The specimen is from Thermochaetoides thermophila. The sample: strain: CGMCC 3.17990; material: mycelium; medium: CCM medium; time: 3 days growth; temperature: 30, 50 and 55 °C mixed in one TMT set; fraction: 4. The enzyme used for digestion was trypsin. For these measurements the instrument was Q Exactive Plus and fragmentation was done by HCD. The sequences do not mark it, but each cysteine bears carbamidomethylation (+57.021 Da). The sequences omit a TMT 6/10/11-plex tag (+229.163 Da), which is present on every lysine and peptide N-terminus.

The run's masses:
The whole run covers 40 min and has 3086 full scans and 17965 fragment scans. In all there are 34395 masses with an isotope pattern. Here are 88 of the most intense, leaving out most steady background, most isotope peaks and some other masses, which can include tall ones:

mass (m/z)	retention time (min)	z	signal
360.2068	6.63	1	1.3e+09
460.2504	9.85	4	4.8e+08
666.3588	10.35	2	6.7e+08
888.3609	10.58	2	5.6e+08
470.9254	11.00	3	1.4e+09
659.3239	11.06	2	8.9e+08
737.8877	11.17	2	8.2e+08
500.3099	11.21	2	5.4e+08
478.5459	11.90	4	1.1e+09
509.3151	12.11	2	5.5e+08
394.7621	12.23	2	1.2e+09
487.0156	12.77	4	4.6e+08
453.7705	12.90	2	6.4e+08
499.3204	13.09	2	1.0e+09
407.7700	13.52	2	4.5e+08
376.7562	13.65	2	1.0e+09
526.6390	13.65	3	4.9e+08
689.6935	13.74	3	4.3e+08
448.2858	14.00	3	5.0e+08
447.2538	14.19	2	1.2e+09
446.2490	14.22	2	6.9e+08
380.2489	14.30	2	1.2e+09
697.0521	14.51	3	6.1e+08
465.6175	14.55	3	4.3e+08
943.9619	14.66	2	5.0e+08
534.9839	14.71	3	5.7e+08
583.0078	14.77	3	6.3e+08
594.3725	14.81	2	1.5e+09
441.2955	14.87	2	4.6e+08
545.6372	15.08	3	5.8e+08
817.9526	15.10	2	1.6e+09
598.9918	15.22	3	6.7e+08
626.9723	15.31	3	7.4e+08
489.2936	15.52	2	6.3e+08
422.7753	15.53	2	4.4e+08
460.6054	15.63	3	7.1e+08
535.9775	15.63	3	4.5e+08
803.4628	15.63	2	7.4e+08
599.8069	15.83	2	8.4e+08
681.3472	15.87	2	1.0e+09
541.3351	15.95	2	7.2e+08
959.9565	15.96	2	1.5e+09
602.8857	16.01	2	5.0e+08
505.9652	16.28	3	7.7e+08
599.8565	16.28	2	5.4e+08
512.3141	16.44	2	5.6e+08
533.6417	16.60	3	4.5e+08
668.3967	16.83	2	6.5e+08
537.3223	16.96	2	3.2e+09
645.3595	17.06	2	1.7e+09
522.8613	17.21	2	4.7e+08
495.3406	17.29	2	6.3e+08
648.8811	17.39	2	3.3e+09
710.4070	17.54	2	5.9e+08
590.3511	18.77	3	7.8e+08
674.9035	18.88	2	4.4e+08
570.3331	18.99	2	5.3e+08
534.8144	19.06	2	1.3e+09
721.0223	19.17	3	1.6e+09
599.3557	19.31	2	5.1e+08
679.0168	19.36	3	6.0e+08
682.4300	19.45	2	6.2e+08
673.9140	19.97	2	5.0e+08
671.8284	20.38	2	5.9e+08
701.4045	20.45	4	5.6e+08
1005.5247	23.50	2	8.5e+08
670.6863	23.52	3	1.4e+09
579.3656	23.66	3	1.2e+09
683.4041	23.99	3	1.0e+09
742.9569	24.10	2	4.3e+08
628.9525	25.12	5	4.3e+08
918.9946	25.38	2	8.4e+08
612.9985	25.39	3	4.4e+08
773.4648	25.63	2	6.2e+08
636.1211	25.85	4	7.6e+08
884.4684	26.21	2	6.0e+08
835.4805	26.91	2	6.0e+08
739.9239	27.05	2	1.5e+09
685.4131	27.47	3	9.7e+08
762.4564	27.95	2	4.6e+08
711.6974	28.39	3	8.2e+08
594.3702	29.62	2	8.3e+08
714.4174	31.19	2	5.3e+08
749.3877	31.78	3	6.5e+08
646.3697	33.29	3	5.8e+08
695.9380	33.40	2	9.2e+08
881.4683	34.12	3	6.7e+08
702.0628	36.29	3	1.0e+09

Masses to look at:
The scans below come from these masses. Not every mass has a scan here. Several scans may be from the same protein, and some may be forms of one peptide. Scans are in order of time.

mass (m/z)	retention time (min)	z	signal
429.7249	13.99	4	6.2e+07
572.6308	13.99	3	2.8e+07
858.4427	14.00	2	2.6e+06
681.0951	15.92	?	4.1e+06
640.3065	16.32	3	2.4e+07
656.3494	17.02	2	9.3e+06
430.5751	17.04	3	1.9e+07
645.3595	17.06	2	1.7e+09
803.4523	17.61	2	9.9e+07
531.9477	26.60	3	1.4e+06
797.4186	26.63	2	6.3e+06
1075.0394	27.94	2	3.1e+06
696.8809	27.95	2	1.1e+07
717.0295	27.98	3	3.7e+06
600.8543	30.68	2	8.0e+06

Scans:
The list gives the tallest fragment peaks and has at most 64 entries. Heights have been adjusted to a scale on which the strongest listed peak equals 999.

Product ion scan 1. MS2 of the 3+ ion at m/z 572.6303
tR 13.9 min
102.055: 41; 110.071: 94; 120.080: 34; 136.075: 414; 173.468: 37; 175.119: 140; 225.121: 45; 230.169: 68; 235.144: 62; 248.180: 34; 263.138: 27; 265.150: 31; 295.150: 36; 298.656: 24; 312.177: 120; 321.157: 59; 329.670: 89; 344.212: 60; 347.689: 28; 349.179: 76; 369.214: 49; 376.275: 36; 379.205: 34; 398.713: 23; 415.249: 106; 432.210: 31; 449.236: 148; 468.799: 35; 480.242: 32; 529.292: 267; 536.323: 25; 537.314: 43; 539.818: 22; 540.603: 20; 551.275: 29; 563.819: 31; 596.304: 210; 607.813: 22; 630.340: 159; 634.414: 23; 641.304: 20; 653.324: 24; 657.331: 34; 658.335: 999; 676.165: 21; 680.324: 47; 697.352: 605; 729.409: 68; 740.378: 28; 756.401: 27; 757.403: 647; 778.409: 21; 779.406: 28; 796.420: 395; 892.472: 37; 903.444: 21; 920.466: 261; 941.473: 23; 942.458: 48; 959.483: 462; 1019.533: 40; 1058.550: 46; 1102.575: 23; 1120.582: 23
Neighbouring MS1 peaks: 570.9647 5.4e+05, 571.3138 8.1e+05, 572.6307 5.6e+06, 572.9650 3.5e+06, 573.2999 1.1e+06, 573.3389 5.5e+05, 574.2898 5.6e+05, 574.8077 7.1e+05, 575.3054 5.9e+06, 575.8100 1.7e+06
Assignments: y1 = 175.119; y2 = 312.177; y3 = 449.236; y3^2 = 225.121; y4 = 596.304; y4^2 = 298.656; y5 = 697.352; y5^2 = 349.179; y6 = 796.420; y6^2 = 398.713; y7 = 959.483; y7^2 = 480.242; y8 = 1058.550; b1 = 344.212; b2 = 415.249; b3 = 529.292; b4 = 658.335; b5 = 757.403; b6 = 920.466; b7 = 1019.533; b8 = 1120.582; y2-17 = 295.150; y3-17 = 432.210; y5-17 = 680.324; y6-18 = 778.409; y7-18 = 941.473; y7-17 = 942.458; b4-17 = 641.304; b5-17 = 740.378; b6-17 = 903.444; b8-18 = 1102.575; a4 = 630.340; a5 = 729.409; a6 = 892.472; int VY-28 = 235.144; int VY = 263.138; E immonium = 102.055; H immonium = 110.071; F immonium = 120.080; Y immonium = 136.075; tag ion = 230.169
Leading candidate: NANEVYVTFHHR (0.99)
Protein: Glucoamylase (CTHT_0002240, G0RZA2, Chaetomium thermophilum)

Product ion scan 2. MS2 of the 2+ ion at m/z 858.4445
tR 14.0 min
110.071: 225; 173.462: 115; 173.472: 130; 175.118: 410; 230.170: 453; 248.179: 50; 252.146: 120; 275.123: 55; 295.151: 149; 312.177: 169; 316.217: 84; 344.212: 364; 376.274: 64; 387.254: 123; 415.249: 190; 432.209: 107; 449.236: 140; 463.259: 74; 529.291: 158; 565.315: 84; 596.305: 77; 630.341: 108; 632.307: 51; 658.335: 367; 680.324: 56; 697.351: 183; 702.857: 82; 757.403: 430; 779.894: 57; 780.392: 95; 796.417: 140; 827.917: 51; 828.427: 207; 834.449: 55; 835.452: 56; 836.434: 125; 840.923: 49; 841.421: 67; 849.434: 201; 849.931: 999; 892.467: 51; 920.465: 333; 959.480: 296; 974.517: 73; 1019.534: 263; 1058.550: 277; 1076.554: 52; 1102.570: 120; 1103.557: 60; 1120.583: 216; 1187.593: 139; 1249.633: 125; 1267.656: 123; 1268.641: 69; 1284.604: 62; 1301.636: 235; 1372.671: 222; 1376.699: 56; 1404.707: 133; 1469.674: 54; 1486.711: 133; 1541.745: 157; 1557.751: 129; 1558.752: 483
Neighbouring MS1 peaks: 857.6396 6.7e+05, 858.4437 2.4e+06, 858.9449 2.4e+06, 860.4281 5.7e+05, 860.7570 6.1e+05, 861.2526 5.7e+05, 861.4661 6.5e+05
Same neutral mass as scan 1, at another charge and at about the same time. Shared peaks include that scan's y1, y2, y3, y4, y5, y6, y7 and y8.
Assignments: y1 = 175.118; y2 = 312.177; y3 = 449.236; y4 = 596.305; y5 = 697.351; y6 = 796.417; y7 = 959.480; y8 = 1058.550; y9 = 1187.593; y10 = 1301.636; y11 = 1372.671; b1 = 344.212; b2 = 415.249; b3 = 529.291; b4 = 658.335; b5 = 757.403; b6 = 920.465; b7 = 1019.534; b8 = 1120.583; b9 = 1267.656; b10 = 1404.707; b10^2 = 702.857; y2-17 = 295.151; y3-17 = 432.209; y5-17 = 680.324; y10-17 = 1284.604; b8-18 = 1102.570; b8-17 = 1103.557; b9-18 = 1249.633; a1 = 316.217; a2 = 387.254; a4 = 630.341; a6 = 892.467; prec-18^2 = 849.434; prec-17^2 = 849.931; int HH = 275.123; H immonium = 110.071; tag ion = 230.170
Leading candidate: NANEVYVTFHHR (0.99)
Protein: Glucoamylase (CTHT_0002240, G0RZA2, Chaetomium thermophilum)

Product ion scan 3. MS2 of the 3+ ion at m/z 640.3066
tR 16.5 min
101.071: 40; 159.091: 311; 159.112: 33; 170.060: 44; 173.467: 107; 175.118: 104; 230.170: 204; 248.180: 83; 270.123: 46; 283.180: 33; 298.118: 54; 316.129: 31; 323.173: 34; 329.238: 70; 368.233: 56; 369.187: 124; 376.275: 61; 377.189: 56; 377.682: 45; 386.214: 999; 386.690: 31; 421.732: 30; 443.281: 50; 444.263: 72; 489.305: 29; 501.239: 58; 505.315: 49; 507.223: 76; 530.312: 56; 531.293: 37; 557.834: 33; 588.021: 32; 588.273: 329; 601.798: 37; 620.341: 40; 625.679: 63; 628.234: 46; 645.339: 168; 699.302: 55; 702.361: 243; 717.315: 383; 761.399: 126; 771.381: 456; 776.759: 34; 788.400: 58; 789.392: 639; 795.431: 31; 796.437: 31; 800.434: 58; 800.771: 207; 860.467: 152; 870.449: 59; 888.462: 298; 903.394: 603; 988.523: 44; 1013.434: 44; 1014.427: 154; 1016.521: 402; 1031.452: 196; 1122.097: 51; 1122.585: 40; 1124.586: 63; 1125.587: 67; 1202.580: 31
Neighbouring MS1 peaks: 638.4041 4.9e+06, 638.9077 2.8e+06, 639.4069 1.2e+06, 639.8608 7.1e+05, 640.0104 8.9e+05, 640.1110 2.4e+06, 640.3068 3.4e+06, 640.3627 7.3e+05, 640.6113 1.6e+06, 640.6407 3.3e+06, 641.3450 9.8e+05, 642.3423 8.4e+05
Assignments: y1 = 175.118; y3 = 386.214; y4 = 501.239; y5 = 588.273; y6 = 717.315; y7 = 903.394; y8 = 1031.452; b1 = 329.238; b2 = 443.281; b3 = 530.312; b4 = 645.339; b5 = 702.361; b6 = 789.392; b7 = 888.462; b8 = 1016.521; y3-17 = 369.187; y6-18 = 699.302; y8-18 = 1013.434; y8-17 = 1014.427; y8-18^2 = 507.223; b6-18 = 771.381; b7-18 = 870.449; a6 = 761.399; a7 = 860.467; a8 = 988.523; int WE-18 = 298.118; int WE = 316.129; Q immonium = 101.071; W immonium = 159.091; tag ion = 230.170
Leading candidate: VNSN[+0.9840]GSVQWESDPNR (0.95)
Protein: Glucoamylase (CTHT_0002240, G0RZA2, Chaetomium thermophilum)

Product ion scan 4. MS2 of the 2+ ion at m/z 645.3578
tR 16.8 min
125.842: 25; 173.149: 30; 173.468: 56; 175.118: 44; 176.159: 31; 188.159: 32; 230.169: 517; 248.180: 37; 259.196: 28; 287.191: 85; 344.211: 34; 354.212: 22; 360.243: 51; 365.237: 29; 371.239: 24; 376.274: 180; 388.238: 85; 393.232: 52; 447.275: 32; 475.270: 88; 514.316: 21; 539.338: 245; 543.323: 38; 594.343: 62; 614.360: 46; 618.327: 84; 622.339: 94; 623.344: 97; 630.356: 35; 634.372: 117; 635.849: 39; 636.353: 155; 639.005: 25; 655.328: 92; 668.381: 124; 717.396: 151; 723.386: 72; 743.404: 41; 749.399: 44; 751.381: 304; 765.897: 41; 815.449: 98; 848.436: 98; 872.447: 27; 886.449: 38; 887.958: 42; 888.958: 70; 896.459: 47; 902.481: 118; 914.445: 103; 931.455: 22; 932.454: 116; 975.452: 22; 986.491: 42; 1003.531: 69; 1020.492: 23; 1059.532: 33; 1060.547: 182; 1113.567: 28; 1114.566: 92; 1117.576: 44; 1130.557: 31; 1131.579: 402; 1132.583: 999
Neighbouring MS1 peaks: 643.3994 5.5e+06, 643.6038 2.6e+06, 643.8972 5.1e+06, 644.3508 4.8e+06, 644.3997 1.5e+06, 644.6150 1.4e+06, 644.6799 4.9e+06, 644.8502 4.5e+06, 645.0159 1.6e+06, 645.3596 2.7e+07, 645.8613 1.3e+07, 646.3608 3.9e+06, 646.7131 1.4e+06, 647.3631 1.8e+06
Assignments: y1 = 376.274; y2 = 539.338; y3 = 668.381; y4 = 815.449; y5 = 902.481; y6 = 1003.531; b1 = 287.191; b2 = 388.238; b3 = 475.270; b4 = 622.339; b5 = 751.381; b6 = 914.445; a1 = 259.196; a2 = 360.243; a3 = 447.275; a4 = 594.343; a5 = 723.386; a6 = 886.449; prec-18^2 = 636.353; tag ion = 230.169
Leading candidate: GTSFEYK (0.99)
Protein: Glucoamylase (CTHT_0002240, G0RZA2, Chaetomium thermophilum)

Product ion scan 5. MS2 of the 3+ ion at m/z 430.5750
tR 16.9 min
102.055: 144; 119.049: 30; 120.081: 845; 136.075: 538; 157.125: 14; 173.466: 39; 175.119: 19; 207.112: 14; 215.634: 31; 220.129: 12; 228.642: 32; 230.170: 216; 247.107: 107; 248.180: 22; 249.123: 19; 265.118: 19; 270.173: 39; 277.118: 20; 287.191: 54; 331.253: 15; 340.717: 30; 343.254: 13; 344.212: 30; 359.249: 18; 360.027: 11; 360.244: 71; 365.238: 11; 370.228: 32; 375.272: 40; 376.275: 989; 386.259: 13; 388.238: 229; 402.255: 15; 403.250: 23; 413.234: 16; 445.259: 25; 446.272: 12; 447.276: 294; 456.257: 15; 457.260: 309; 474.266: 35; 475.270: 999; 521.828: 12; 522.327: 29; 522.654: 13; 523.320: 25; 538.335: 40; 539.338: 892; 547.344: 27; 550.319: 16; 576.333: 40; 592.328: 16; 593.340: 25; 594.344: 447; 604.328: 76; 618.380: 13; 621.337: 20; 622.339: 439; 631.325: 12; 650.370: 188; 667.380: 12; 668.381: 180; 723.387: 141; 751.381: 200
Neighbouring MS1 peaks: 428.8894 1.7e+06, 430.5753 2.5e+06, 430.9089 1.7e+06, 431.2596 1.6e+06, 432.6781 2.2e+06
The same neutral mass as scan 4, in a different charge state and at about the same time. The peaks in common include scan 4's b1, b2, b3, b4, b5, y1, y2 and y3.
Assignments: y1 = 376.275; y2 = 539.338; y2^2 = 270.173; y3 = 668.381; b1 = 287.191; b2 = 388.238; b3 = 475.270; b4 = 622.339; b5 = 751.381; y1-17 = 359.249; y3-18 = 650.370; b2-18 = 370.228; b3-18 = 457.260; b4-18 = 604.328; a2 = 360.244; a3 = 447.276; a4 = 594.344; a5 = 723.387; int FE-28 = 249.123; int FE = 277.118; E immonium = 102.055; F immonium = 120.081; Y immonium = 136.075; tag ion = 230.170
Leading candidate: GTSFEYK (0.99)
Protein: Glucoamylase (CTHT_0002240, G0RZA2, Chaetomium thermophilum)

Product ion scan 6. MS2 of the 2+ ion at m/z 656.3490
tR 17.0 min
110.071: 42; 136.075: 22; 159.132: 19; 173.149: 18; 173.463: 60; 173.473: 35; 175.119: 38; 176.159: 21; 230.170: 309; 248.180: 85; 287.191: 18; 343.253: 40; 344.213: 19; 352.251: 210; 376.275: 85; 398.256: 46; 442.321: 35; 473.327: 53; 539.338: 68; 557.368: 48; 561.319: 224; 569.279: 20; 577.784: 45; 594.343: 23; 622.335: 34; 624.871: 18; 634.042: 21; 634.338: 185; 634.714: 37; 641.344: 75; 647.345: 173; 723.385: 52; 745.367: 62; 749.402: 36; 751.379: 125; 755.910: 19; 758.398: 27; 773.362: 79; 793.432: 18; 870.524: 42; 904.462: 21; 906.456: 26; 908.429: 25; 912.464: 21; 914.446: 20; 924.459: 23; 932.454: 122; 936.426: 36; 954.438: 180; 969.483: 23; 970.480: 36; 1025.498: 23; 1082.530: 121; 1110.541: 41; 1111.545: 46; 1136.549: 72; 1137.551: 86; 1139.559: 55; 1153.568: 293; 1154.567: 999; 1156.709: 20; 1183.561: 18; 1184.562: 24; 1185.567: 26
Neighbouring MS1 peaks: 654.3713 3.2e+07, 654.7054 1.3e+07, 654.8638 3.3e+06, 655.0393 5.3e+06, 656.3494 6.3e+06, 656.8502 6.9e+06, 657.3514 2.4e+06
Assignments: y1 = 376.275; y2 = 539.338; y5 = 924.459; b1 = 287.191; b4 = 622.335; b5 = 773.362; b6 = 936.426; y5-18 = 906.456; a4 = 594.343; a5 = 745.367; a6 = 908.429; prec-18^2 = 647.345; Y immonium = 136.075; tag ion = 230.170
Leading candidate: GTSFEYK with a sodium ion in place of a proton (+21.982 Da) (unlocalised) (0.40)
Protein: Glucoamylase (CTHT_0002240, G0RZA2, Chaetomium thermophilum), if the peptide is right

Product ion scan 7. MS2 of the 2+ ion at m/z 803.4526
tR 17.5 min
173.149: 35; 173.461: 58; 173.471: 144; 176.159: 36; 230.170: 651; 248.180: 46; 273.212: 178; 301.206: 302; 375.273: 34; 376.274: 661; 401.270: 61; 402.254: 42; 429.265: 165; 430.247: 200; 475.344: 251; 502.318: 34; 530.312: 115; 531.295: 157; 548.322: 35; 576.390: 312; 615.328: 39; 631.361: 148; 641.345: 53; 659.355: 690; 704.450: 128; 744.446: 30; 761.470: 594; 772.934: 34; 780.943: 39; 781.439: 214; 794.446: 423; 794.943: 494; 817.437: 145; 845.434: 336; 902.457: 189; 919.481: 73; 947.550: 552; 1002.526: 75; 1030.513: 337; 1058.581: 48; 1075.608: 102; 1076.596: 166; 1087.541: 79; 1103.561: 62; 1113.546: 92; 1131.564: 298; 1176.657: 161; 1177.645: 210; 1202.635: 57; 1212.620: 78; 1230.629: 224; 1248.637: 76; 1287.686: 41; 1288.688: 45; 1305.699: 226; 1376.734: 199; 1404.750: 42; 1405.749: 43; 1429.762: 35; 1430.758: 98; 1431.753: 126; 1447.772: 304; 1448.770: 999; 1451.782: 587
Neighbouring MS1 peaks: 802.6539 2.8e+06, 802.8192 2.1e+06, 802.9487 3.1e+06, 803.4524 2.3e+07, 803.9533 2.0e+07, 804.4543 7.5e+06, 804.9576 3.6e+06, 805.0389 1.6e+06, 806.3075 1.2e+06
Assignments: y1 = 376.274; y2 = 475.344; y3 = 576.390; y4 = 704.450; y5 = 761.470; y6 = 947.550; y7 = 1075.608; y8 = 1176.657; y9 = 1305.699; b1 = 301.206; b2 = 430.247; b3 = 531.295; b4 = 659.355; b5 = 845.434; b6 = 902.457; b7 = 1030.513; b8 = 1131.564; b9 = 1230.629; y5-17 = 744.446; y7-17 = 1058.581; y9-18 = 1287.686; b4-18 = 641.345; b8-18 = 1113.546; b9-18 = 1212.620; a1 = 273.212; a2 = 402.254; a4 = 631.361; a5 = 817.437; a7 = 1002.526; a8 = 1103.561; a9 = 1202.635; prec-18^2 = 794.446; prec-17^2 = 794.943; tag ion = 230.170; y9-18+i = 1288.688
Leading candidate: AQ[+0.9840]TQWGQTVK (0.70); alternatively AQTQ[+0.9840]WGQTVK (0.30)
Positional isomers that this scan does not fully resolve.
Protein: Glucoamylase (CTHT_0002240, G0RZA2, Chaetomium thermophilum)

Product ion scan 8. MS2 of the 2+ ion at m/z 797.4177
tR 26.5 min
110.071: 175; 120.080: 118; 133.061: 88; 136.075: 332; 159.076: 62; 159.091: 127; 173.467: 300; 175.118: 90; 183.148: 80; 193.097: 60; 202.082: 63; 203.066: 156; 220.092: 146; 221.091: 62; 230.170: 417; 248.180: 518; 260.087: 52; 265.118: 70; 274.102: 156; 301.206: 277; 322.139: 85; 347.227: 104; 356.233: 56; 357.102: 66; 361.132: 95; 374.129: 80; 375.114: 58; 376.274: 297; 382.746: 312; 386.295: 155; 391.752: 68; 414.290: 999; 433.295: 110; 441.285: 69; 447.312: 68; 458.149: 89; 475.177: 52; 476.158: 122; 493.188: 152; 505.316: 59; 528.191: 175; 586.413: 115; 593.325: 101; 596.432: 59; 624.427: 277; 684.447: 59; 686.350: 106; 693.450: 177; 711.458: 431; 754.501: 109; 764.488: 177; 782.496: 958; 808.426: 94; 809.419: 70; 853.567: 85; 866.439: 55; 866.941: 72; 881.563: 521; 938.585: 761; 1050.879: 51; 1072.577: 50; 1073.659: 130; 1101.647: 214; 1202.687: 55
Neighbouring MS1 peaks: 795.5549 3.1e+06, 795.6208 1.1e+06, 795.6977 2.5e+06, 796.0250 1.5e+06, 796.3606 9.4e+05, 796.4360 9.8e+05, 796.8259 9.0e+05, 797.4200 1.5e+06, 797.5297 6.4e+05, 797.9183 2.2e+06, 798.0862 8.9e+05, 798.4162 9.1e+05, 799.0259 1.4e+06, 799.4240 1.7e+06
Assignments: y1 = 133.061; y2 = 220.092; y5 = 493.188; b1 = 301.206; b2 = 414.290; b4 = 624.427; b5 = 711.458; b6 = 782.496; b7 = 881.563; b8 = 938.585; b9 = 1101.647; b10 = 1202.687; y2-18 = 202.082; y2-17 = 203.066; y4-18 = 374.129; y4-17 = 375.114; y5-18 = 475.177; y5-17 = 476.158; b5-18 = 693.450; b6-18 = 764.488; a2 = 386.295; a4 = 596.432; a6 = 754.501; a7 = 853.567; a9 = 1073.659; int SA = 159.076; int GY-28 = 193.097; int GY = 221.091; int GDS = 260.087; int YT = 265.118; int TGD = 274.102; int GYT = 322.139; int TGDS = 361.132; Y immonium = 136.075; tag ion = 230.170
Leading candidate: AIPLSAVGYTGDSN (0.99)
Protein: Glucoamylase (CTHT_0002240, G0RZA2, Chaetomium thermophilum)

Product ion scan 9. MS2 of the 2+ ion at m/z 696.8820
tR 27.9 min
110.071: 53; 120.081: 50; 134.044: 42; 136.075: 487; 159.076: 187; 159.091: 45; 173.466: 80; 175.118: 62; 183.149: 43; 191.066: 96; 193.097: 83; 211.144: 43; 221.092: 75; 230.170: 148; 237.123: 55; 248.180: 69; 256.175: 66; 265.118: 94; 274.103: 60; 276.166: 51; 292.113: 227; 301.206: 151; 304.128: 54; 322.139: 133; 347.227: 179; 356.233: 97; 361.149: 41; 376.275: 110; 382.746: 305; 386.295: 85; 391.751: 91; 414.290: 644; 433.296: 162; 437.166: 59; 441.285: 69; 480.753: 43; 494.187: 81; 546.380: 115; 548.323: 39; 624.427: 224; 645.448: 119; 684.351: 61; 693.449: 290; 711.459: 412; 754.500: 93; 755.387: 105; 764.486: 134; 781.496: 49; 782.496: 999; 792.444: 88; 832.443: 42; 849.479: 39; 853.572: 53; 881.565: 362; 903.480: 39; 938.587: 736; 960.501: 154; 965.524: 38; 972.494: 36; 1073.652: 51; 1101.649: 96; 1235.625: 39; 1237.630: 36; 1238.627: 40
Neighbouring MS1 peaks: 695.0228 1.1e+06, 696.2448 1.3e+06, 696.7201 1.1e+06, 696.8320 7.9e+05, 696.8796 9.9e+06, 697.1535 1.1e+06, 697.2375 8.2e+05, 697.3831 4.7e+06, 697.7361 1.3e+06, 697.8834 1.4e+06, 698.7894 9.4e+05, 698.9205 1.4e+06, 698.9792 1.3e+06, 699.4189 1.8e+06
Against scan 8, the neutral mass is about 201.07 Da lighter. Recurring here: that scan's b1, b2, b4, b5, b6, b7, b8 and b9. Moved by the same mass: scan 8's y5 to 292.113 (y3 here).
Assignments: y1 = 134.044; y2 = 191.066; y3 = 292.113; b1 = 301.206; b2 = 414.290; b4 = 624.427; b5 = 711.459; b6 = 782.496; b7 = 881.565; b8 = 938.587; b9 = 1101.649; y3-18 = 274.103; y4-18 = 437.166; y5-18 = 494.187; b5-18 = 693.449; b6-18 = 764.486; a2 = 386.295; a6 = 754.500; a7 = 853.572; a9 = 1073.652; int SA = 159.076; int IP-28 = 183.149; int GY-28 = 193.097; int IP = 211.144; int GY = 221.092; int YT-28 = 237.123; int YT = 265.118; int GYT-18 = 304.128; int GYT = 322.139; Y immonium = 136.075; tag ion = 230.170
Leading candidate: AIPLSAVGYTGD (0.99)
Protein: Glucoamylase (CTHT_0002240, G0RZA2, Chaetomium thermophilum)

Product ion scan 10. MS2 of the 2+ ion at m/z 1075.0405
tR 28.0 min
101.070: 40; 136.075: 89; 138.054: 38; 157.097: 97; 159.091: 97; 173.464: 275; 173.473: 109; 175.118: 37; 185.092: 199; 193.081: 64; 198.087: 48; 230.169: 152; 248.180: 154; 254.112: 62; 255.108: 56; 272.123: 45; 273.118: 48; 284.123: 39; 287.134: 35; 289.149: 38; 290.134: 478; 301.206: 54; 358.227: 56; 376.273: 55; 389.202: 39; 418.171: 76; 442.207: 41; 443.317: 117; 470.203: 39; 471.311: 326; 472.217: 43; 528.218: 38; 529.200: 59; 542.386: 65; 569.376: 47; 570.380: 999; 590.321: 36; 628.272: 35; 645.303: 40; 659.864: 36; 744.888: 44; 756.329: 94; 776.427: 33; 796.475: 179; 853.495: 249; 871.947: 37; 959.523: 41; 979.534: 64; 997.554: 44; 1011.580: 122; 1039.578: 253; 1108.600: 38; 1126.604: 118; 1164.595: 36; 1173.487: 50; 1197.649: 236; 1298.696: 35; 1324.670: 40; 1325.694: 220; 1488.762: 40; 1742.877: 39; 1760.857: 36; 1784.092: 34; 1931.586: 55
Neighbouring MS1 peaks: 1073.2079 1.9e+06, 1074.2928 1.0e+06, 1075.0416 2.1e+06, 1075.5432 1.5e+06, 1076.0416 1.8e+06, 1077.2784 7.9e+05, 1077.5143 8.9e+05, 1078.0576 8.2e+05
Assignments: y2 = 193.081; y3 = 290.134; y4 = 389.202; b1 = 301.206; b2 = 358.227; b3 = 471.311; b4 = 570.380; b6 = 796.475; b7 = 853.495; b8 = 1039.578; b9 = 1126.604; b10 = 1197.649; b11 = 1325.694; b12 = 1488.762; b15 = 1760.857; y3-18 = 272.123; b9-18 = 1108.600; b15-18 = 1742.877; a3 = 443.317; a4 = 542.386; a8 = 1011.580; int PS-28 = 157.097; int PS = 185.092; int GNT-18 = 255.108; int GNT = 273.118; int PEG = 284.123; int SAQ = 287.134; int PEGW = 470.203; int PEGWSA = 628.272; Q immonium = 101.070; Y immonium = 136.075; W immonium = 159.091; tag ion = 230.169
Leading candidate: AGIVPEGWSAQYGNTVPSS (0.99)
Protein: Glucoamylase (CTHT_0002240, G0RZA2, Chaetomium thermophilum)

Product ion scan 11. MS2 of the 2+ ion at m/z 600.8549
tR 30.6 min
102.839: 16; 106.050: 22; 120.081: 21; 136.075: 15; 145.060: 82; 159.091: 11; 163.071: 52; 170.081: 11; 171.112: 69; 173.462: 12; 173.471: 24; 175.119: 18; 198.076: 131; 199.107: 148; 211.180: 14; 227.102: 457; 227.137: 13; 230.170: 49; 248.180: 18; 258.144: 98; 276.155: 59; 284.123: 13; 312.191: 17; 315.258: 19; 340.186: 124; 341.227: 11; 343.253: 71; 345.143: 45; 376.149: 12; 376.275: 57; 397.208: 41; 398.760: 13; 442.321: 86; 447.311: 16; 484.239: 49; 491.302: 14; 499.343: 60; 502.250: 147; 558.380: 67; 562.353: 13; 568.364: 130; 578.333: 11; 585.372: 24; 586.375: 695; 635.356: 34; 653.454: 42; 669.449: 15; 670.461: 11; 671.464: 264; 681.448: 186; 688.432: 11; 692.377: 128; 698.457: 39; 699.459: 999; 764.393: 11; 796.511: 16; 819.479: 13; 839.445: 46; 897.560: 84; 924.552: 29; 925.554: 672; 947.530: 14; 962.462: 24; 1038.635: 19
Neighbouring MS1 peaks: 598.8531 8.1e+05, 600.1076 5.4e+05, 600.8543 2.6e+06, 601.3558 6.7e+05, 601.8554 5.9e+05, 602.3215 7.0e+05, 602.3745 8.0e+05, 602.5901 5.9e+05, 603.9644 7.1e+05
Assignments: y1 = 106.050; y2 = 163.071; y3 = 276.155; y5 = 502.250; b1 = 343.253; b2 = 442.321; b3 = 499.343; b4 = 586.375; b5 = 699.459; b6 = 796.511; b7 = 925.554; b8 = 1038.635; y2-18 = 145.060; y3-18 = 258.144; y5-18 = 484.239; b4-18 = 568.364; b5-18 = 681.448; a1 = 315.258; a4 = 558.380; a5 = 671.464; a7 = 897.560; int LG = 171.112; int PE-28 = 199.107; int PE = 227.102; int IPE = 340.186; int PELG = 397.208; tag ion = 230.170
Leading candidate: LVGSIPELGS (0.99)
Protein: Glucoamylase (CTHT_0002240, G0RZA2, Chaetomium thermophilum)

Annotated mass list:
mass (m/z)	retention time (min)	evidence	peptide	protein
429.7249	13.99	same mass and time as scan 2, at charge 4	NANEVYVTFHHR	Glucoamylase (G0RZA2)
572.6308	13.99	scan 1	NANEVYVTFHHR	Glucoamylase (G0RZA2)
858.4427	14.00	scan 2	NANEVYVTFHHR	Glucoamylase (G0RZA2)
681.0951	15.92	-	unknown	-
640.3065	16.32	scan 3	VNSN[+0.9840]GSVQWESDPNR	Glucoamylase (G0RZA2)
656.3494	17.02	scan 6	GTSFEYK with a sodium ion in place of a proton (+21.982 Da); the site is not settled (only a guess)	Glucoamylase (G0RZA2), if the peptide is right
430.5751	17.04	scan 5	GTSFEYK	Glucoamylase (G0RZA2)
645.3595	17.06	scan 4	GTSFEYK	Glucoamylase (G0RZA2)
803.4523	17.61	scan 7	AQ[+0.9840]TQWGQTVK (site uncertain)	Glucoamylase (G0RZA2)
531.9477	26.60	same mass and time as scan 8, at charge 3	AIPLSAVGYTGDSN	Glucoamylase (G0RZA2)
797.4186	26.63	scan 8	AIPLSAVGYTGDSN	Glucoamylase (G0RZA2)
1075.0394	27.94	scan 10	AGIVPEGWSAQYGNTVPSS	Glucoamylase (G0RZA2)
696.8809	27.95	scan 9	AIPLSAVGYTGD	Glucoamylase (G0RZA2)
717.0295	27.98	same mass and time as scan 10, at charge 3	AGIVPEGWSAQYGNTVPSS	Glucoamylase (G0RZA2)
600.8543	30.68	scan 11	LVGSIPELGS	Glucoamylase (G0RZA2)

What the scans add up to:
- Scans 1, 2, 3, 4, 5, 7, 8, 9, 10 and 11: 8 peptides of Glucoamylase (CTHT_0002240, G0RZA2, Chaetomium thermophilum). These scans cover residues 501-519, 561-592, 598-611, 623-629 and 633-647 of its 667 residues. Scan 6 may belong here too.